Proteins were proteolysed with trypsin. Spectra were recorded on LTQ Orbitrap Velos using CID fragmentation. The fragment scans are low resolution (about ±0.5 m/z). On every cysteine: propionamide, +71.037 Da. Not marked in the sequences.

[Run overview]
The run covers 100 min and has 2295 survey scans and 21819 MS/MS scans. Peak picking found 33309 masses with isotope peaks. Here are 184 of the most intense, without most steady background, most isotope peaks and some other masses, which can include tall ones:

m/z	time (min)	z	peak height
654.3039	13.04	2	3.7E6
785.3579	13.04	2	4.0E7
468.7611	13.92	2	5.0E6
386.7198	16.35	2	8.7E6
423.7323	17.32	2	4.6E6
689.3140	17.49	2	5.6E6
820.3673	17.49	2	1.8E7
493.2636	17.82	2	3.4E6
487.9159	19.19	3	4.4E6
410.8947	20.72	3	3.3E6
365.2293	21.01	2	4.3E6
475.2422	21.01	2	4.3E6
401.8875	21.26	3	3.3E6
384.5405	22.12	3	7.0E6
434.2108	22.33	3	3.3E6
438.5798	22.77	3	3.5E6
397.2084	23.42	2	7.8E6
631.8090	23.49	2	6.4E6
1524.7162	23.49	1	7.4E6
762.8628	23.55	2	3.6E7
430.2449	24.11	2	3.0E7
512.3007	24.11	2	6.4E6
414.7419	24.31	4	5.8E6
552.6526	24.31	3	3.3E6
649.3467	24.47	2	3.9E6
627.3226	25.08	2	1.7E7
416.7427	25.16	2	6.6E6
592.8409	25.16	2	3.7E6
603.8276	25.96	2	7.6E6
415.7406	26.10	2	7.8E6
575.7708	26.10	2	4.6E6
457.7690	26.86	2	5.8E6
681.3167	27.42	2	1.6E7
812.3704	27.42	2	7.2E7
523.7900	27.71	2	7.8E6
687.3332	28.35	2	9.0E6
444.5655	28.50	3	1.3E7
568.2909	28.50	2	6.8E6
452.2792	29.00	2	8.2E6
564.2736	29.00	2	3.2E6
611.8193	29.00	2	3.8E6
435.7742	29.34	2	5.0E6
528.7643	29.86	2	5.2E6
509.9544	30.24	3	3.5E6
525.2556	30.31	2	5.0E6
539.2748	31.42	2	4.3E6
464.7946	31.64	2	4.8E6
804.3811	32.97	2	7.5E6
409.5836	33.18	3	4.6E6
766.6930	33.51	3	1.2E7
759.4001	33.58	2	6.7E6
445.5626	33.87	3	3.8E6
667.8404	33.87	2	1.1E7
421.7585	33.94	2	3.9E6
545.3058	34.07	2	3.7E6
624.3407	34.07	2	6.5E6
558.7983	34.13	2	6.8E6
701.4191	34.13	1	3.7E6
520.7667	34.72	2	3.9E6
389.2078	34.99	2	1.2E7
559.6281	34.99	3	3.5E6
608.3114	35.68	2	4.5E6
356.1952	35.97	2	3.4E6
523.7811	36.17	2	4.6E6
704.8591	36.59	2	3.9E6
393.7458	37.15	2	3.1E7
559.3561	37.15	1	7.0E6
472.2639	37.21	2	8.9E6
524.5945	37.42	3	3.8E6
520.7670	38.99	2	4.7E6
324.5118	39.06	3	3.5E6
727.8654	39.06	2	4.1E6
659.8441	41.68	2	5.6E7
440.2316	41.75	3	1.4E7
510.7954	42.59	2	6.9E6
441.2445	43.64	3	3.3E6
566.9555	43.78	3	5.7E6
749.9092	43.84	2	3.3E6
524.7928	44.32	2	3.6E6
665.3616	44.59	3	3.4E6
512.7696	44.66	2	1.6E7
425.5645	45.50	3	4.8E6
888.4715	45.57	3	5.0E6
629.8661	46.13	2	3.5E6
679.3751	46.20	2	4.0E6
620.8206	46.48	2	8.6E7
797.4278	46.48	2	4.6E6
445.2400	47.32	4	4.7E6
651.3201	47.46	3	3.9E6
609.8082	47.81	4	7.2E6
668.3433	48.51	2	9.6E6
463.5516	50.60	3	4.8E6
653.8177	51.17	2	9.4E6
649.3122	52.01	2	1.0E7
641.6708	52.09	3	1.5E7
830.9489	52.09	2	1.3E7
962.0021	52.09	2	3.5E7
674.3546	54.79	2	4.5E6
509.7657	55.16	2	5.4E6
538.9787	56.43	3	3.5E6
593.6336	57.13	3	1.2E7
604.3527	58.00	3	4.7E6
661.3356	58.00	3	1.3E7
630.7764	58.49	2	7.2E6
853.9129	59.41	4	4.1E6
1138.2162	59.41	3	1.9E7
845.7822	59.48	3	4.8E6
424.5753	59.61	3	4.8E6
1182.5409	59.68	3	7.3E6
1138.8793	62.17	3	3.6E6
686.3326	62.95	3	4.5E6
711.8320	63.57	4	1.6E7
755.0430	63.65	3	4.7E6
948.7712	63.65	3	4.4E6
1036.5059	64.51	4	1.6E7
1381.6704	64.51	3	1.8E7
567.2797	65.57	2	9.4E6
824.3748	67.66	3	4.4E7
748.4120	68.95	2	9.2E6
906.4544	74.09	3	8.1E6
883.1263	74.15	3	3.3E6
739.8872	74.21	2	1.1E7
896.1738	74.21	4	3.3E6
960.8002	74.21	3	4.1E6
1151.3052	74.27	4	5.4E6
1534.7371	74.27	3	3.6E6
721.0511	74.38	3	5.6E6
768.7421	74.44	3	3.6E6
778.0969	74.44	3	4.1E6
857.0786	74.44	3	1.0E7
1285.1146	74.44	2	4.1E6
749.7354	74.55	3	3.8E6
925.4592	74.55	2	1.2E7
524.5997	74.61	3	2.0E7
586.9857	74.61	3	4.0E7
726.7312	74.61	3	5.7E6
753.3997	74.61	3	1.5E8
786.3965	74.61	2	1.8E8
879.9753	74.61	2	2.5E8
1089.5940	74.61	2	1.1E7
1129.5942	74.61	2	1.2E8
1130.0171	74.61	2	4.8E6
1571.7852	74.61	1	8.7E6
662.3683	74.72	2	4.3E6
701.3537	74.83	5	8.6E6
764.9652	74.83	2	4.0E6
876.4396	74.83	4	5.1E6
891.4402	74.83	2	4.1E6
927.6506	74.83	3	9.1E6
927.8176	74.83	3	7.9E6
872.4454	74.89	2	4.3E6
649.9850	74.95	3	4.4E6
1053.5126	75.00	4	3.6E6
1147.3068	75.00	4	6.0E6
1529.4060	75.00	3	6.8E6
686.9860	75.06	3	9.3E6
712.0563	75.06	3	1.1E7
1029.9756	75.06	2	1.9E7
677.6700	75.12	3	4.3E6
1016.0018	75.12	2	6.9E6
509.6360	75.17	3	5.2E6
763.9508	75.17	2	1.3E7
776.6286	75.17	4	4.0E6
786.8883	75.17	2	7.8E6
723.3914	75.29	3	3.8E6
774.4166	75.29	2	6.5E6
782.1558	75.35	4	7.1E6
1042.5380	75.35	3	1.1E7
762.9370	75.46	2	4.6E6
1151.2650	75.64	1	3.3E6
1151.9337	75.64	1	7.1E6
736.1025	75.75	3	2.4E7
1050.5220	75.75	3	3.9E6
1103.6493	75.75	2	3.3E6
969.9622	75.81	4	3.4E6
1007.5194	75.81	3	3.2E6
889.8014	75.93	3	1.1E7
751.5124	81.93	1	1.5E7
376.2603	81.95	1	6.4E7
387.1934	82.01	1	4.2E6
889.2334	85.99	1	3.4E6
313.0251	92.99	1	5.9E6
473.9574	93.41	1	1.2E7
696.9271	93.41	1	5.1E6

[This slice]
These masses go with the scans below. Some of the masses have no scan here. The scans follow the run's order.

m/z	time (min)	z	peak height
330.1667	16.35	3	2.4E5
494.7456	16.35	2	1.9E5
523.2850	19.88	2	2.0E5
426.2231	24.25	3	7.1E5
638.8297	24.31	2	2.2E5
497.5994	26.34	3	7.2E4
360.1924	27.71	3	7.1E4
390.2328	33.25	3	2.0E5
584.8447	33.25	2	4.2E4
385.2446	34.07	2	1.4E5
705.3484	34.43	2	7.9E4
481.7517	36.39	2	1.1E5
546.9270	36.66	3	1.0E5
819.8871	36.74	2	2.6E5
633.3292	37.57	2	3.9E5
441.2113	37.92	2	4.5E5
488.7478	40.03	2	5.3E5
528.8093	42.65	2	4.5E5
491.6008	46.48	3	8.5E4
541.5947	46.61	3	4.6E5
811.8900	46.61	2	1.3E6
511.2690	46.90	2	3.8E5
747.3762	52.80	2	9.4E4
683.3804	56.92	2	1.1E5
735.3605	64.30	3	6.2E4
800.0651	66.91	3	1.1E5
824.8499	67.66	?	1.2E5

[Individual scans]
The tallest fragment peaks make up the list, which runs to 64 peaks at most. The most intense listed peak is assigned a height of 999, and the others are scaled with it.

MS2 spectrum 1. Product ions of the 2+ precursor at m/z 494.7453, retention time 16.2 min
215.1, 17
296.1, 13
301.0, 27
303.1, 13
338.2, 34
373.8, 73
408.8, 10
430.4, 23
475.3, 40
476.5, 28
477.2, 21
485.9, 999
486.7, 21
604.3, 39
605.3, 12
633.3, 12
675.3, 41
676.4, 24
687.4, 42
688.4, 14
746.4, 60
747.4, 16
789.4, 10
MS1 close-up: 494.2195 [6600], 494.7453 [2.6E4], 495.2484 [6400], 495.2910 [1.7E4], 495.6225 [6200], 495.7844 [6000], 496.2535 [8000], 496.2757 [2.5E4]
Peaks accounted for: 338.2 -> y(2), 475.3 -> y(3), 604.3 -> y(4), 675.3 -> y(5), 746.4 -> y(6), 373.8 -> y(6)(2+), 430.4 -> y(7)(2+), 296.1 -> b(3)-18, 633.3 -> b(6)-18, 215.1 -> a(2), 485.9 -> p-18(2+), 605.3 -> y(4) M+1, 676.4 -> y(5) M+1, 747.4 -> y(6) M+1
What it could be: {"ELAAEHYR": "99%"}

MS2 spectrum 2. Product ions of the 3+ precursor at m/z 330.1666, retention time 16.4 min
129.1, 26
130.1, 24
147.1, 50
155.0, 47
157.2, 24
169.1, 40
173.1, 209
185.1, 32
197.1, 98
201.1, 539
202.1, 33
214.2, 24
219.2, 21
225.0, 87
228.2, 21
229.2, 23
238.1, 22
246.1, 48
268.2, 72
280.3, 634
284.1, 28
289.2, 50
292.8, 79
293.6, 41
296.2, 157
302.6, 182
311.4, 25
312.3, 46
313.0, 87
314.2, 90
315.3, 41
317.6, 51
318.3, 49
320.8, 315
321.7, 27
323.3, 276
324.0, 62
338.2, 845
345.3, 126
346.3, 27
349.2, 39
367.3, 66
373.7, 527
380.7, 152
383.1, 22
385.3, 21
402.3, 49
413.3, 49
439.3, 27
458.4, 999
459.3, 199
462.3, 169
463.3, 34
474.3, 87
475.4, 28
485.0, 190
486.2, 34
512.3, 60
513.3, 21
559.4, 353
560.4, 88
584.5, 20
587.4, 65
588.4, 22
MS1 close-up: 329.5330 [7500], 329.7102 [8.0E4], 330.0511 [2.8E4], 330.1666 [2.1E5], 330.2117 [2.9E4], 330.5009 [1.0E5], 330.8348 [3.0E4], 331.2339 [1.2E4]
Peaks accounted for: 338.2 -> y(2), 302.6 -> y(4)(2+), 373.7 -> y(6)(2+), 314.2 -> b(3), 385.3 -> b(4), 225.0 -> b(2)-18, 296.2 -> b(3)-18
What it could be: {"ELAAEHYR": "95%"}

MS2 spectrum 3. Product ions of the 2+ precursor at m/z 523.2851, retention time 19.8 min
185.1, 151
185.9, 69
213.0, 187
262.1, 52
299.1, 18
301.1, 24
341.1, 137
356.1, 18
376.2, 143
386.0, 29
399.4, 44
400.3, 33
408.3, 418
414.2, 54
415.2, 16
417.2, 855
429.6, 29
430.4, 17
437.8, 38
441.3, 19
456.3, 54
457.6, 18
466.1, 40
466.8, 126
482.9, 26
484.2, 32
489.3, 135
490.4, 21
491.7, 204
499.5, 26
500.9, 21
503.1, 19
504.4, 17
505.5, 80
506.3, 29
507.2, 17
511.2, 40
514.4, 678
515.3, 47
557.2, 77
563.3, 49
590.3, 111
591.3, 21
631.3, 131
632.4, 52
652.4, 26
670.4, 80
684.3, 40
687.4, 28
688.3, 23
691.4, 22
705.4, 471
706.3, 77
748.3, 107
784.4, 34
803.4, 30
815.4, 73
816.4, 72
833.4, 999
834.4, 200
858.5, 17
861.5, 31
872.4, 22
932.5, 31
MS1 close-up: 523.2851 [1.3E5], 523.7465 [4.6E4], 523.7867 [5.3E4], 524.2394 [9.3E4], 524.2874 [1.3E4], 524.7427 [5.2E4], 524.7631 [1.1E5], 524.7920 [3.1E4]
Peaks accounted for: 262.1 -> y(2), 376.2 -> y(3), 489.3 -> y(4), 590.3 -> y(5), 705.4 -> y(6), 833.4 -> y(7), 417.2 -> y(7)(2+), 932.5 -> y(8), 466.8 -> y(8)(2+), 213.0 -> b(2), 341.1 -> b(3), 456.3 -> b(4), 557.2 -> b(5), 670.4 -> b(6), 784.4 -> b(7), 687.4 -> y(6)-18, 815.4 -> y(7)-18, 408.3 -> y(7)-18(2+), 652.4 -> b(6)-18, 185.1 -> a(2), 514.4 -> p-18(2+), 490.4 -> y(4) M+1, 591.3 -> y(5) M+1, 706.3 -> y(6) M+1, 834.4 -> y(7) M+1
What it could be: {"IVQDTLNSR": "99%"}

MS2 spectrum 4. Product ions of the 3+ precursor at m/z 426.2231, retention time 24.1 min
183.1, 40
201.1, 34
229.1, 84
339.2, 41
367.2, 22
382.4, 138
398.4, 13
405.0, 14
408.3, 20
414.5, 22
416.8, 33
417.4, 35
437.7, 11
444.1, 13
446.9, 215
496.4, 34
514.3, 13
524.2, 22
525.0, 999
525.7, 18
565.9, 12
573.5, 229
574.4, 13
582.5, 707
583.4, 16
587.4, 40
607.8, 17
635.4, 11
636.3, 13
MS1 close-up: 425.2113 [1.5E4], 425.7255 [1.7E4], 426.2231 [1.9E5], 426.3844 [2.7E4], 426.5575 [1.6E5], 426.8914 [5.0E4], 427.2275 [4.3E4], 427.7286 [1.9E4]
Peaks accounted for: 382.4 -> y(6)(2+), 446.9 -> y(7)(2+), 525.0 -> y(9)(2+), 582.5 -> y(10)(2+), 229.1 -> b(2), 339.2 -> b(6)(2+), 417.4 -> b(7)(2+), 573.5 -> y(10)-18(2+), 367.2 -> b(4)-18, 408.3 -> b(7)-18(2+)
What it could be: {"LDGVEYRPAEK": "99%"}

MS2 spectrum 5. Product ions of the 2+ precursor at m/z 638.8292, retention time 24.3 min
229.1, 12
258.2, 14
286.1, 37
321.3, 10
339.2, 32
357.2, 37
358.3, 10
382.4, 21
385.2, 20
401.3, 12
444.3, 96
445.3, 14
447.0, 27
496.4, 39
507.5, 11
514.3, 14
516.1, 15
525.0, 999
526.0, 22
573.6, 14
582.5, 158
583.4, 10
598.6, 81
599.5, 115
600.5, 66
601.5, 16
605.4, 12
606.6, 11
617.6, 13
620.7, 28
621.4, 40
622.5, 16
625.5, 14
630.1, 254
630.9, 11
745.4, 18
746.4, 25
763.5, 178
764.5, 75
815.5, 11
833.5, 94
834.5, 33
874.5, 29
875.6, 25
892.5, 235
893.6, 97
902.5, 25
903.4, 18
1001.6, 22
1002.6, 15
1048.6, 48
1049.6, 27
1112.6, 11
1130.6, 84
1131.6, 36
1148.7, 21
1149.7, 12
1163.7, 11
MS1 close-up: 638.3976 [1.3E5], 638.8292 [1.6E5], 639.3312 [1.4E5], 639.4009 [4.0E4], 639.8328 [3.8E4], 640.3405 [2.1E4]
The same neutral mass as scan 4, at another charge and at about the same time. Shared peaks include that scan's y(6)(2+), y(7)(2+) and y(9)(2+).
Peaks accounted for: 444.3 -> y(4), 763.5 -> y(6), 382.4 -> y(6)(2+), 892.5 -> y(7), 447.0 -> y(7)(2+), 1048.6 -> y(9), 525.0 -> y(9)(2+), 286.1 -> b(3), 514.3 -> b(5), 833.5 -> b(7), 1001.6 -> b(9), 1130.6 -> b(10), 746.4 -> y(6)-17, 874.5 -> y(7)-18, 357.2 -> a(4), 902.5 -> a(8), 582.5 -> y(10)(2+) or y(5)-18, 630.1 -> p-18(2+), 445.3 -> y(4) M+1, 764.5 -> y(6) M+1, 834.5 -> b(7) M+1, 893.6 -> y(7) M+1, 1002.6 -> b(9) M+1, 1049.6 -> y(9) M+1, 1131.6 -> b(10) M+1
What it could be: {"LDGVEYRPAEK": "99%"}

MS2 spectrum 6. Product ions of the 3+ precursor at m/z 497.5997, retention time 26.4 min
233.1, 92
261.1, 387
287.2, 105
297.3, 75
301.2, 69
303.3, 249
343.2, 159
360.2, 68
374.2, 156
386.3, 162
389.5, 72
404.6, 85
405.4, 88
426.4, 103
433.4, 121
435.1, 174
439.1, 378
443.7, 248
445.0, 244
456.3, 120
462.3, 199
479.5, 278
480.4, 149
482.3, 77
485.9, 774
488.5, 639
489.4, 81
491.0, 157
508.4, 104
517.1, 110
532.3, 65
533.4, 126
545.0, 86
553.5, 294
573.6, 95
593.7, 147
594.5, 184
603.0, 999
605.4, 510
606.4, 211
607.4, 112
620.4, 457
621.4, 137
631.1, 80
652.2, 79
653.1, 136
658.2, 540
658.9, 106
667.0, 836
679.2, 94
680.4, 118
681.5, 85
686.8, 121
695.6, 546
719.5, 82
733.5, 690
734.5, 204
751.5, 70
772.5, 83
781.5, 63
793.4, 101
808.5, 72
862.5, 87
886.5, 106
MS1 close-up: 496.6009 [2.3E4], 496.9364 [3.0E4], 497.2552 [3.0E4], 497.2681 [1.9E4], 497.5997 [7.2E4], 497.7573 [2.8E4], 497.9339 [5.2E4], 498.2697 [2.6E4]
Peaks accounted for: 508.4 -> y(4), 605.4 -> y(5), 303.3 -> y(5)(2+), 719.5 -> y(6), 360.2 -> y(6)(2+), 553.5 -> y(9)(2+), 603.0 -> y(10)(2+), 667.0 -> y(11)(2+), 695.6 -> y(12)(2+), 287.2 -> b(3), 386.3 -> b(4), 772.5 -> b(7), 886.5 -> b(8), 443.7 -> b(8)(2+), 606.4 -> y(5) M+1
What it could be: {"TGQVKEENPTFLK": "99%"}

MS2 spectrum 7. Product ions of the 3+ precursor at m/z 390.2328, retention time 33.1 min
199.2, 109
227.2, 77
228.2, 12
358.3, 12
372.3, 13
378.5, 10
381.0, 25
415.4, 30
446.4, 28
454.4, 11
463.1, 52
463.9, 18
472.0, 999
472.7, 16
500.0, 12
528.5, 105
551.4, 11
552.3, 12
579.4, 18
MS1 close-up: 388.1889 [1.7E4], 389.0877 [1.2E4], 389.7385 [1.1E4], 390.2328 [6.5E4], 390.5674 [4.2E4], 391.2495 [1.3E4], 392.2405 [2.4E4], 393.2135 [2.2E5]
Peaks accounted for: 415.4 -> y(7)(2+), 472.0 -> y(8)(2+), 528.5 -> y(9)(2+), 227.2 -> b(2), 199.2 -> a(2)
What it could be: {"LIINHFVANK": "90%"}

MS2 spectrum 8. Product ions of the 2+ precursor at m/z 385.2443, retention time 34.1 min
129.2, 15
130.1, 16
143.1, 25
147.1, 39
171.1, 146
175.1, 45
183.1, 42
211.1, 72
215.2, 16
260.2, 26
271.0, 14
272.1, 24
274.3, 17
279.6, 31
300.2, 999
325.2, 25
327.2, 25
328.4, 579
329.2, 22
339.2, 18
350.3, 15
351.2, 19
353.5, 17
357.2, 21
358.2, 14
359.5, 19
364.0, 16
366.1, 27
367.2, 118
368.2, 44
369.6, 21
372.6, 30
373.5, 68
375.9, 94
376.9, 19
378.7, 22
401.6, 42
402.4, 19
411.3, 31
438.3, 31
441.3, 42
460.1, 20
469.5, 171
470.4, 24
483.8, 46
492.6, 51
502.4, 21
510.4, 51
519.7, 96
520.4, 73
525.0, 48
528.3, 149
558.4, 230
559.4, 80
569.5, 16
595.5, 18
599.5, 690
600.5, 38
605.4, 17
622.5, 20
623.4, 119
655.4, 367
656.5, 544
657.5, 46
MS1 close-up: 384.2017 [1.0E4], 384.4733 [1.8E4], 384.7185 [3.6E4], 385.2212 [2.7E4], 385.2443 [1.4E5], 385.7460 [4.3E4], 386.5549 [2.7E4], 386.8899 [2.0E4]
Peaks accounted for: 147.1 -> y(1), 260.2 -> y(2), 373.5 -> y(3), 502.4 -> y(4), 599.5 -> y(5), 300.2 -> y(5)(2+), 656.5 -> y(6), 171.1 -> b(2), 510.4 -> b(5), 623.4 -> b(6), 600.5 -> y(5) M+1, 657.5 -> y(6) M+1
What it could be: {"LGPELIK": "99%"}

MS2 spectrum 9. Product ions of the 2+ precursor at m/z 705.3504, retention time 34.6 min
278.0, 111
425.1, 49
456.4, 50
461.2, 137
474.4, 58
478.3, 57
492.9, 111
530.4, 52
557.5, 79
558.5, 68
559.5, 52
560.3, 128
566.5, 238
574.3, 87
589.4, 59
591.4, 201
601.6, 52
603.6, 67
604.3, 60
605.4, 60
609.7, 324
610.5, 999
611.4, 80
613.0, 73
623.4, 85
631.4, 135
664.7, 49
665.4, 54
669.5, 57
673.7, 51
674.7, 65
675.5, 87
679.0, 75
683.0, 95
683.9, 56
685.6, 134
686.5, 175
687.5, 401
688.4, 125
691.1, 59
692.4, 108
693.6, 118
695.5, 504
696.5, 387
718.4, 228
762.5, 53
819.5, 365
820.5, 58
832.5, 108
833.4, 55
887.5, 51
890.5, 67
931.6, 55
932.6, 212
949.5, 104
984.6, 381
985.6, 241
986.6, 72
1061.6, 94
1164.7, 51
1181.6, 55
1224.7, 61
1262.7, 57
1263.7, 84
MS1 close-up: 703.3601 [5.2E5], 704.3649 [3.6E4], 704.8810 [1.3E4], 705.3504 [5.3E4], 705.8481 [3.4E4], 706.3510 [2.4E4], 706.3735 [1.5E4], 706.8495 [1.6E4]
Peaks accounted for: 560.3 -> y(5), 631.4 -> y(6), 718.4 -> y(7), 819.5 -> y(8), 932.6 -> y(9), 1061.6 -> y(10), 1224.7 -> y(11), 613.0 -> y(11)(2+), 478.3 -> b(4), 591.4 -> b(5), 692.4 -> b(6), 949.5 -> b(9), 1263.7 -> b(12), 574.3 -> b(5)-17, 762.5 -> b(7)-17, 832.5 -> b(8)-18, 931.6 -> b(9)-18, 1164.7 -> a(11), 461.2 -> b(4)-17 or y(4), 820.5 -> y(8) M+1
What it could be: {"ANYELTSAVNEAK": "99%"}

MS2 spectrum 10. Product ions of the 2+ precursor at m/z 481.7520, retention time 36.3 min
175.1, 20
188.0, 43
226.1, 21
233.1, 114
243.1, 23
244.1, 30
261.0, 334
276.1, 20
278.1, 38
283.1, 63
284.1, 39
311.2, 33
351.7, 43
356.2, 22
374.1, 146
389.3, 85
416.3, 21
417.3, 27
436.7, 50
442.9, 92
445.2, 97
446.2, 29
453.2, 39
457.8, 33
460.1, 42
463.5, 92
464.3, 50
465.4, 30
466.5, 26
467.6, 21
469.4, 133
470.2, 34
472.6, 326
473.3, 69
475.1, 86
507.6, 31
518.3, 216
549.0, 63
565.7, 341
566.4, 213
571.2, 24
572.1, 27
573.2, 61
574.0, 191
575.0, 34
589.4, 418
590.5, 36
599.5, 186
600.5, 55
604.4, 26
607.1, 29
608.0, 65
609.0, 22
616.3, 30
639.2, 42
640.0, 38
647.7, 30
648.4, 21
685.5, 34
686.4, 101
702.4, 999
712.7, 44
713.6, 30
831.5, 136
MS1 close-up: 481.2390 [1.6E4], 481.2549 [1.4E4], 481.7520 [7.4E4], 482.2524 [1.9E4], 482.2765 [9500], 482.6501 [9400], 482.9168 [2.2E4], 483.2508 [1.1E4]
Peaks accounted for: 374.1 -> y(3), 574.0 -> y(5), 702.4 -> y(6), 261.0 -> b(2), 389.3 -> b(3), 460.1 -> b(4), 589.4 -> b(5), 831.5 -> b(7), 356.2 -> y(3)-18, 243.1 -> b(2)-18, 233.1 -> a(2), 472.6 -> p-18(2+), 575.0 -> y(5) M+1, 590.5 -> b(5) M+1
What it could be: {"M(+15.99)IKAEQNL": "60%"}

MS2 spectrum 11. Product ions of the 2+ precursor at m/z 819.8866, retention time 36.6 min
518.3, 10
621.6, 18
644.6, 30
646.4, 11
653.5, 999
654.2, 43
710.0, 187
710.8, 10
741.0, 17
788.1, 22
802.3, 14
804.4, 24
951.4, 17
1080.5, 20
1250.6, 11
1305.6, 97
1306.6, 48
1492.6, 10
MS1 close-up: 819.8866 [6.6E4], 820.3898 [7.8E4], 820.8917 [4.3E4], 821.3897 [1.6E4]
Peaks accounted for: 518.3 -> y(4), 646.4 -> y(5), 804.4 -> y(7), 951.4 -> y(8), 1080.5 -> y(9), 1305.6 -> y(11), 653.5 -> y(11)(2+), 710.0 -> y(12)(2+), 1250.6 -> b(11), 1492.6 -> b(13), 1306.6 -> y(11) M+1
What it could be: {"GYLPQEM(+15.99)SAQELEK": "99%"}

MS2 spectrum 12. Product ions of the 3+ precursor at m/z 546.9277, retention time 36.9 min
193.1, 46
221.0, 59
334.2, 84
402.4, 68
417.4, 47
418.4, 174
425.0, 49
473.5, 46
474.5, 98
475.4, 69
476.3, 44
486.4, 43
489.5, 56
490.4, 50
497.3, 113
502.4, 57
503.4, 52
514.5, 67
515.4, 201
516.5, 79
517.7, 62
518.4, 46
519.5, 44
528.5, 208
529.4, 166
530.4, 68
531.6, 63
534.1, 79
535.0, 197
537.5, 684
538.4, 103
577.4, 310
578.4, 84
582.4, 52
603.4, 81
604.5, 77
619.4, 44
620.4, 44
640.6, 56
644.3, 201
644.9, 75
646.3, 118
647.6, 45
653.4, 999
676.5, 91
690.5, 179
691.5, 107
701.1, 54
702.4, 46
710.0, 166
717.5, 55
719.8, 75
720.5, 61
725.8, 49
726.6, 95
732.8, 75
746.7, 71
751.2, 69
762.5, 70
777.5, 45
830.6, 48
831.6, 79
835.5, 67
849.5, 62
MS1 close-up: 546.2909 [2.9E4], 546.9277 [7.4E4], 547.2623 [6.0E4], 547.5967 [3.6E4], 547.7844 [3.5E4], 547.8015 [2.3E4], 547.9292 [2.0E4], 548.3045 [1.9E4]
The same neutral mass as scan 11, in a different charge state and at about the same time. The peaks in common include scan 11's y(4), y(5), y(11)(2+) and y(12)(2+).
Peaks accounted for: 518.4 -> y(4), 646.3 -> y(5), 717.5 -> y(6), 653.4 -> y(11)(2+), 710.0 -> y(12)(2+), 221.0 -> b(2), 334.2 -> b(3), 418.4 -> b(7)(2+), 497.3 -> b(9)(2+), 644.3 -> y(11)-18(2+), 193.1 -> a(2)
What it could be: {"GYLPQEM(+15.99)SAQELEK": "99%"}

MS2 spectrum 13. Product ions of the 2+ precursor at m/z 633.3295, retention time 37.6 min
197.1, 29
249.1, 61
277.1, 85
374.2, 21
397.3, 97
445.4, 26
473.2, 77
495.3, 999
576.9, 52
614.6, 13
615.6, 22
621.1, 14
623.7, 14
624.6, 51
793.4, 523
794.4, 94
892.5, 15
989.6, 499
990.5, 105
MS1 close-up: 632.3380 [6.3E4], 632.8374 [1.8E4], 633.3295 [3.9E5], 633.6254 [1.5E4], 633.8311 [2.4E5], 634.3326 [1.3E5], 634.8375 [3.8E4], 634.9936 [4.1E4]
Peaks accounted for: 793.4 -> y(7), 397.3 -> y(7)(2+), 892.5 -> y(8), 989.6 -> y(9), 495.3 -> y(9)(2+), 576.9 -> y(10)(2+), 277.1 -> b(2), 374.2 -> b(3), 473.2 -> b(4), 249.1 -> a(2), 445.4 -> a(4), 624.6 -> p-18(2+), 794.4 -> y(7) M+1, 990.5 -> y(9) M+1
What it could be: {"IYPVPGYATER": "90%"}

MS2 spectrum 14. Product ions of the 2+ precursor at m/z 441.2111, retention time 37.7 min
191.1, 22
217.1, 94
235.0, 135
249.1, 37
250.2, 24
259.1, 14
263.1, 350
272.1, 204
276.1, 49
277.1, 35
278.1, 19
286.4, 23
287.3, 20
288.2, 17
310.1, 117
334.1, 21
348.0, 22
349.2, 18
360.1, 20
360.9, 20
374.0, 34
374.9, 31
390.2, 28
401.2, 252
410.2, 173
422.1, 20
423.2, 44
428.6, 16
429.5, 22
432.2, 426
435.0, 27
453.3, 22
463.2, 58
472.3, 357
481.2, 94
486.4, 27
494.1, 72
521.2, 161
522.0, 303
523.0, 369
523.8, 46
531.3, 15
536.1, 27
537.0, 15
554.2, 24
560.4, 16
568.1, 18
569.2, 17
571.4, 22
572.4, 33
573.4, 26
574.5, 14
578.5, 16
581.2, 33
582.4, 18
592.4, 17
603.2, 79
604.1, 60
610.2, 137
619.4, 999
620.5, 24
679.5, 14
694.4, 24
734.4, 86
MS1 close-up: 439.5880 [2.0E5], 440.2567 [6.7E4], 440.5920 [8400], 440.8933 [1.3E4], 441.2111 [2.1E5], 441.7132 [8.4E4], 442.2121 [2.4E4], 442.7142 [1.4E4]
Peaks accounted for: 272.1 -> y(2), 401.2 -> y(3), 472.3 -> y(4), 619.4 -> y(5), 310.1 -> y(5)(2+), 734.4 -> y(6), 263.1 -> b(2), 410.2 -> b(3), 481.2 -> b(4), 610.2 -> b(5), 463.2 -> b(4)-18, 235.0 -> a(2), 432.2 -> p-18(2+), 620.5 -> y(5) M+1
What it could be: {"FDFAEPR": "99%"}

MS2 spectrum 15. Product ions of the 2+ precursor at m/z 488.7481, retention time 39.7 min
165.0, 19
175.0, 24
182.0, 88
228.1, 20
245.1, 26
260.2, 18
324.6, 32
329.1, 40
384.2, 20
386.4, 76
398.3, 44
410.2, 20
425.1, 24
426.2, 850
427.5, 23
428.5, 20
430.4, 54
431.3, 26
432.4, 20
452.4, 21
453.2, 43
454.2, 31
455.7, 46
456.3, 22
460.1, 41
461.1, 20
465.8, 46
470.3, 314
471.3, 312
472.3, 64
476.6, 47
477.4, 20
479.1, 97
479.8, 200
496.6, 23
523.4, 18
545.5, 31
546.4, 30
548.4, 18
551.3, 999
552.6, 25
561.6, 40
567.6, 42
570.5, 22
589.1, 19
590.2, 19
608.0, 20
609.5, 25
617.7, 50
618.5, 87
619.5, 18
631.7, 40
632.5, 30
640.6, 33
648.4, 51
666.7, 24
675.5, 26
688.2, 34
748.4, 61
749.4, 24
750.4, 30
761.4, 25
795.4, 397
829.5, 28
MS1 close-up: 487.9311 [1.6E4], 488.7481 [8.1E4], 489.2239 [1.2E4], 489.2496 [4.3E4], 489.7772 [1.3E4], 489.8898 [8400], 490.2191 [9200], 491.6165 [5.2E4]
Peaks accounted for: nothing assigned
What it could be: no confident match

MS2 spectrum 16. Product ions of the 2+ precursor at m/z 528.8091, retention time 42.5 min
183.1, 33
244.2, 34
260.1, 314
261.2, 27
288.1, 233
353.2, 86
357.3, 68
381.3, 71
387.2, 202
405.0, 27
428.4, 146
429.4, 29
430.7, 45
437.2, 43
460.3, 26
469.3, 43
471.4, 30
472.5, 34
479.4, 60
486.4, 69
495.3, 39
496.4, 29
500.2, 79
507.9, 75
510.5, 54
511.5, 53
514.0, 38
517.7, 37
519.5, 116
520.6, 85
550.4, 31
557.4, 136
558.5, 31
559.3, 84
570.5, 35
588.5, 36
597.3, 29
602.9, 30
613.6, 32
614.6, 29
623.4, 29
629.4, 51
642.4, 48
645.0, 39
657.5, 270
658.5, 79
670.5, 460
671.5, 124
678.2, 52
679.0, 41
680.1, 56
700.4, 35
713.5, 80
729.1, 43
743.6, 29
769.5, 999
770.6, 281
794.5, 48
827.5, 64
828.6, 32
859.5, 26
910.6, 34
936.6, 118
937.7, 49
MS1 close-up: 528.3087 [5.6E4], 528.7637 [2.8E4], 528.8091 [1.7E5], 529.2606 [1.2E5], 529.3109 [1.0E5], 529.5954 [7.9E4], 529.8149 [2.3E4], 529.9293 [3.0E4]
Peaks accounted for: 357.3 -> y(3), 428.4 -> y(4), 557.4 -> y(5), 670.5 -> y(6), 769.5 -> y(7), 288.1 -> b(2), 387.2 -> b(3), 629.4 -> b(5), 700.4 -> b(6), 910.6 -> b(8), 260.1 -> a(2) or y(2), 429.4 -> y(4) M+1, 558.5 -> y(5) M+1, 671.5 -> y(6) M+1, 770.6 -> y(7) M+1
What it could be: {"CIVLEAPLK": "99%"}

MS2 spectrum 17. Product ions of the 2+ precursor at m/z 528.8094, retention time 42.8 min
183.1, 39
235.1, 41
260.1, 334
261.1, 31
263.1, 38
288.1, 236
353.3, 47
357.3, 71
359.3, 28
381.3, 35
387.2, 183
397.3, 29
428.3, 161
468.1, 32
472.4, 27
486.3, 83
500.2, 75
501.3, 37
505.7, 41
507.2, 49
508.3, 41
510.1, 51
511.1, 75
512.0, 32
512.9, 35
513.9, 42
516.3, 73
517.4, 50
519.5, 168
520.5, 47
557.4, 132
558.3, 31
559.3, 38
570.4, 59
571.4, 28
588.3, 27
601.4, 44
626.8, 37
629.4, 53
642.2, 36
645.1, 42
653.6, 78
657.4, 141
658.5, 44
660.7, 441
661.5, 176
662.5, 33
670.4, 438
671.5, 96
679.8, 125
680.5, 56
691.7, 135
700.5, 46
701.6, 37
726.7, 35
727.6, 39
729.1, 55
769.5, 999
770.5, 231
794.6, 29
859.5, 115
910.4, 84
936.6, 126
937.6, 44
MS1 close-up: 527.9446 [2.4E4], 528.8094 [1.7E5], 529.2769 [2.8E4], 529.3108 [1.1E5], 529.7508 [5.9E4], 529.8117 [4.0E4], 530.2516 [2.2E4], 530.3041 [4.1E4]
The same precursor as scan 16 and at about the same time. The peaks in common include scan 16's b(5), b(6), b(8), y(3), y(4), y(5), y(6) and y(7).
Peaks accounted for: 357.3 -> y(3), 428.3 -> y(4), 557.4 -> y(5), 670.4 -> y(6), 769.5 -> y(7), 288.1 -> b(2), 387.2 -> b(3), 629.4 -> b(5), 700.5 -> b(6), 910.4 -> b(8), 260.1 -> a(2), 359.3 -> a(3), 558.3 -> y(5) M+1, 671.5 -> y(6) M+1, 770.5 -> y(7) M+1
What it could be: {"CIVLEAPLK": "99%"}

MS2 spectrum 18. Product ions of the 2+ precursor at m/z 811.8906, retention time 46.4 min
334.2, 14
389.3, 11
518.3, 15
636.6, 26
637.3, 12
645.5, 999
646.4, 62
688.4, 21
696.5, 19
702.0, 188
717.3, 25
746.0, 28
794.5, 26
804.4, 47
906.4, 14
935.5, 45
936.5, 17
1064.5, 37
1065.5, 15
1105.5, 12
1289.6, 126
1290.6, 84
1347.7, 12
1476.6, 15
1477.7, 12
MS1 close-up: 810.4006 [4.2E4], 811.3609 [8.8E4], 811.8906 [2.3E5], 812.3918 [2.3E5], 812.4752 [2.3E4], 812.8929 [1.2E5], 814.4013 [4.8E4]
Relative to scan 11, the neutral mass is about 15.99 Da lighter. The peaks in common include scan 11's y(4) and y(7). Shifted by that mass, divided by the ion's charge: scan 11's b(13) to 1476.6, y(8) to 935.5, y(9) to 1064.5, y(11) to 1289.6, y(11)(2+) to 645.5.
Peaks accounted for: 389.3 -> y(3), 518.3 -> y(4), 717.3 -> y(6), 804.4 -> y(7), 935.5 -> y(8), 1064.5 -> y(9), 1289.6 -> y(11), 645.5 -> y(11)(2+), 702.0 -> y(12)(2+), 334.2 -> b(3), 688.4 -> b(6), 906.4 -> b(8), 1105.5 -> b(10), 1347.7 -> b(12), 1476.6 -> b(13), 936.5 -> y(8) M+1, 1065.5 -> y(9) M+1, 1290.6 -> y(11) M+1, 1477.7 -> b(13) M+1
What it could be: {"GYLPQEMSAQELEK": "99%"}

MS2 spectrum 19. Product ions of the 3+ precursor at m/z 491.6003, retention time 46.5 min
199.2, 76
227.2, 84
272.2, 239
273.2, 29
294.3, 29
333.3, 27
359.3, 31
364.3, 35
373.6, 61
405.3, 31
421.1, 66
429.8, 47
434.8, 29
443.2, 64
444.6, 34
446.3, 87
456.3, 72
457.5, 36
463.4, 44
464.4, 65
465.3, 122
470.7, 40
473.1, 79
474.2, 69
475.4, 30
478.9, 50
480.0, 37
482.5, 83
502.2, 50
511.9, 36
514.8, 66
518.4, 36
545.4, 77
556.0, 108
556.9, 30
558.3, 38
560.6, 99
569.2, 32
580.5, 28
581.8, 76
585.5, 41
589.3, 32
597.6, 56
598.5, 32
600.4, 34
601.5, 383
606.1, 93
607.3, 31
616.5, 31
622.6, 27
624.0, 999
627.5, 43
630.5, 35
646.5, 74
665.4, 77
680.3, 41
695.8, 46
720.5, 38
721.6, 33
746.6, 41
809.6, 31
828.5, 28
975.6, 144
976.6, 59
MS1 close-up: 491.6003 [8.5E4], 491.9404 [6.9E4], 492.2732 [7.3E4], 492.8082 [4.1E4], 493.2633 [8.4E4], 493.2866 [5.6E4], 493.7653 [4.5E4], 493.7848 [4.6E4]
Peaks accounted for: 272.2 -> y(2), 364.3 -> y(6)(2+), 624.0 -> y(10)(2+), 227.2 -> b(2), 746.6 -> b(6), 601.5 -> b(10)(2+), 199.2 -> a(2)
What it could be: {"LIFKPFPQDDPR": "98%"}

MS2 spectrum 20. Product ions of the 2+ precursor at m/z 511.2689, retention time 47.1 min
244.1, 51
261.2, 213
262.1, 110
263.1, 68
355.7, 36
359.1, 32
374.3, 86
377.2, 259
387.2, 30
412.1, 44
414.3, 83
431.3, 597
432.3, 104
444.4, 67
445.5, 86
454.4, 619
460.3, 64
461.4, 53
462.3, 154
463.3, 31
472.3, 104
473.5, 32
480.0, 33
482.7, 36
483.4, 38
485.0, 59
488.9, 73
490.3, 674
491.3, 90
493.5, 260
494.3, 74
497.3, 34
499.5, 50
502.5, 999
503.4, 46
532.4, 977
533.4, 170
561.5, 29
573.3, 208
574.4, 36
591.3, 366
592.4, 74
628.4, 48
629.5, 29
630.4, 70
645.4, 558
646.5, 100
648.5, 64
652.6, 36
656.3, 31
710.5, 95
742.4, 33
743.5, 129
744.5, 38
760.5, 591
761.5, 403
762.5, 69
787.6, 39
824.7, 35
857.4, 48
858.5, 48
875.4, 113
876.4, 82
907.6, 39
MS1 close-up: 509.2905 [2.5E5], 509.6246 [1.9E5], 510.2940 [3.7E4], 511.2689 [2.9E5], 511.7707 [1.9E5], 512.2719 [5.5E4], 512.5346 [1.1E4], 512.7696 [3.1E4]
Peaks accounted for: 261.2 -> y(2), 374.3 -> y(3), 431.3 -> y(4), 532.4 -> y(5), 645.4 -> y(6), 760.5 -> y(7), 907.6 -> y(8), 454.4 -> y(8)(2+), 262.1 -> b(3), 377.2 -> b(4), 490.3 -> b(5), 591.3 -> b(6), 875.4 -> b(9), 414.3 -> y(4)-17, 628.4 -> y(6)-17, 742.4 -> y(7)-18, 445.5 -> y(8)-18(2+), 359.1 -> b(4)-18, 472.3 -> b(5)-18, 573.3 -> b(6)-18, 857.4 -> b(9)-18, 462.3 -> a(5), 743.5 -> y(7)-17 or b(8)-18, 502.5 -> p-18(2+), 432.3 -> y(4) M+1, 491.3 -> b(5) M+1, 533.4 -> y(5) M+1, 574.4 -> b(6)-18 M+1, 592.4 -> b(6) M+1, 646.5 -> y(6) M+1
What it could be: {"GGFDLTGLNK": "99%"}

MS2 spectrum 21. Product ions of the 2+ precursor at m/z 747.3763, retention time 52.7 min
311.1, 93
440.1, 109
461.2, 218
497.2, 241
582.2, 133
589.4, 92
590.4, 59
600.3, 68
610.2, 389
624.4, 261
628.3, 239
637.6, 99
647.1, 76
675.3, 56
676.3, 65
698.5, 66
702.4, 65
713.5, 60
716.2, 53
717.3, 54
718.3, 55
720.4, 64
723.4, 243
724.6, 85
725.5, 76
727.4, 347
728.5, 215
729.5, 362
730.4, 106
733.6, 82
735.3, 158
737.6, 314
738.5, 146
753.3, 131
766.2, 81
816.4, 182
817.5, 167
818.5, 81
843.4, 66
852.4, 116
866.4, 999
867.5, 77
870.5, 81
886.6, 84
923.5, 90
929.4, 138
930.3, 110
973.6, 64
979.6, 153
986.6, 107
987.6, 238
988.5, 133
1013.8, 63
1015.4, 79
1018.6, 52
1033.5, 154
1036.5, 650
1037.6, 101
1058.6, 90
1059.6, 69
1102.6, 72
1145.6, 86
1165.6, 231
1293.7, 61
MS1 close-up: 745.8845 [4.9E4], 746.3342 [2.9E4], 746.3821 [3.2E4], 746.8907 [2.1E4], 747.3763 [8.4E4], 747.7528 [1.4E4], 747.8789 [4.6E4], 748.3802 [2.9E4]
Peaks accounted for: 461.2 -> y(4), 624.4 -> y(5), 753.3 -> y(6), 866.4 -> y(7), 979.6 -> y(8), 1036.5 -> y(9), 1165.6 -> y(10), 1293.7 -> y(12), 628.3 -> b(7), 870.5 -> b(9), 1033.5 -> b(10), 735.3 -> y(6)-18, 1018.6 -> y(9)-18, 311.1 -> b(4)-18, 440.1 -> b(5)-18, 497.2 -> b(6)-18, 610.2 -> b(7)-18, 723.4 -> b(8)-18, 852.4 -> b(9)-18, 1015.4 -> b(10)-18, 1102.6 -> b(11)-18, 600.3 -> a(7), 724.6 -> b(8)-18 M+1, 867.5 -> y(7) M+1, 1037.6 -> y(9) M+1
What it could be: {"EAGAEGIIEYSLNK": "99%"}

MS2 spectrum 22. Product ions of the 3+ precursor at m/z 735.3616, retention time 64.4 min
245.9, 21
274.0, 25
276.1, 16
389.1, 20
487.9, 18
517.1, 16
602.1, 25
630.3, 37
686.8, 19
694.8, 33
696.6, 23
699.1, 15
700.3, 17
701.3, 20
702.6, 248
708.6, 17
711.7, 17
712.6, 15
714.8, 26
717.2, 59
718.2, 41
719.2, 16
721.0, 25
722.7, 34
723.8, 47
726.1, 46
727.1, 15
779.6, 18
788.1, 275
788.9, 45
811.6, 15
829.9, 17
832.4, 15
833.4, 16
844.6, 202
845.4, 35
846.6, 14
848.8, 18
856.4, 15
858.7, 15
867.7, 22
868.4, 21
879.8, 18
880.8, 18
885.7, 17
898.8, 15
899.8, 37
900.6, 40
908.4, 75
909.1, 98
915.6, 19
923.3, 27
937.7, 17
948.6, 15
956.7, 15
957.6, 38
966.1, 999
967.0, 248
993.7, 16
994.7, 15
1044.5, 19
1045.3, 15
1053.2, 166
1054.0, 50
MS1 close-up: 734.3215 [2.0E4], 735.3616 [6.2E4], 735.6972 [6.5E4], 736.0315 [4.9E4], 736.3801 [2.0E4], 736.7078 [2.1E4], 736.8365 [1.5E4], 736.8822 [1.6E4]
Peaks accounted for: 788.1 -> y(14)(2+), 844.6 -> y(15)(2+), 908.4 -> y(16)(2+), 966.1 -> y(17)(2+), 1053.2 -> y(18)(2+), 702.6 -> y(18)(3+), 274.0 -> b(2), 630.3 -> b(5), 717.2 -> b(6), 721.0 -> b(13)-18(2+), 245.9 -> a(2)
What it could be: {"VCDQISDAVLDEVLKNDEK": "99%"}

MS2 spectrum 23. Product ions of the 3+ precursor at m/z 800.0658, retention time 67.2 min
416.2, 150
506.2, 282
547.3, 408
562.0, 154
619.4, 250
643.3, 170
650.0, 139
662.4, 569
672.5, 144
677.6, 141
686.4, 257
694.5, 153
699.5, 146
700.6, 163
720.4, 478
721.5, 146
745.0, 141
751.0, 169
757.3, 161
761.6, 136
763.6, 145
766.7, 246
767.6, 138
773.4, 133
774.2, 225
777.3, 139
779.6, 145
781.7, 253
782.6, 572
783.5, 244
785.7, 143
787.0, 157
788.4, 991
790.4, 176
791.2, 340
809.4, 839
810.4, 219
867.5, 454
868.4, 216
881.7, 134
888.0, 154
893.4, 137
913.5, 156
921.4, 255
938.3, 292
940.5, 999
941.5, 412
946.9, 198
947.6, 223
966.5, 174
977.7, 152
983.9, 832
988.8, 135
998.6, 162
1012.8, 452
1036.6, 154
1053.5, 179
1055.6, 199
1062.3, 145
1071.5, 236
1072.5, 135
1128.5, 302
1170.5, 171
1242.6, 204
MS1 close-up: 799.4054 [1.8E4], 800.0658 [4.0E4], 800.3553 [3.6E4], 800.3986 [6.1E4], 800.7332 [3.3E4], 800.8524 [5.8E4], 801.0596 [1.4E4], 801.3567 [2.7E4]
Peaks accounted for: 506.2 -> y(4), 619.4 -> y(5), 720.4 -> y(6), 867.5 -> y(7), 998.6 -> y(8), 1055.6 -> y(9), 1170.5 -> y(10), 650.0 -> y(11)(2+), 700.6 -> y(12)(2+), 751.0 -> y(13)(2+), 672.5 -> b(12)(2+), 766.7 -> b(14)(2+), 946.9 -> b(17)(2+), 1062.3 -> b(19)(2+), 694.5 -> b(6)-18, 757.3 -> y(20)(3+) or b(14)-18(2+), 721.5 -> y(6) M+1, 868.4 -> y(7) M+1
What it could be: {"ELKIDIGETTQDGMFTLTETR": "99%"}

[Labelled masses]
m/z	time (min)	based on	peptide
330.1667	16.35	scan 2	ELAAEHYR
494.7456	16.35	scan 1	ELAAEHYR
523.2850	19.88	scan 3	IVQDTLNSR
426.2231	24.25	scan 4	LDGVEYRPAEK
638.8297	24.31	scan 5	LDGVEYRPAEK
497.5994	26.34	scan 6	TGQVKEENPTFLK
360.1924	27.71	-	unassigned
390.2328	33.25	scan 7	LIINHFVANK
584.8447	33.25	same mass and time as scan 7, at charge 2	LIINHFVANK
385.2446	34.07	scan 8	LGPELIK
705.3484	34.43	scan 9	ANYELTSAVNEAK
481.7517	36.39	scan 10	M(+15.99)IKAEQNL (uncertain)
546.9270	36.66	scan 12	GYLPQEM(+15.99)SAQELEK
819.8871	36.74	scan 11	GYLPQEM(+15.99)SAQELEK
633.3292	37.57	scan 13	IYPVPGYATER
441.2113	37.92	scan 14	FDFAEPR
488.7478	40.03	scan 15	unassigned
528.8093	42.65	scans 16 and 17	CIVLEAPLK
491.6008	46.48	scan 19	LIFKPFPQDDPR
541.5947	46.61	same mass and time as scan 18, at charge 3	GYLPQEMSAQELEK
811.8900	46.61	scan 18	GYLPQEMSAQELEK
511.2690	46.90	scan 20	GGFDLTGLNK
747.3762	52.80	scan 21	EAGAEGIIEYSLNK
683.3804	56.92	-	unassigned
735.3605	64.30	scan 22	VCDQISDAVLDEVLKNDEK
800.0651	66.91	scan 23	ELKIDIGETTQDGMFTLTETR
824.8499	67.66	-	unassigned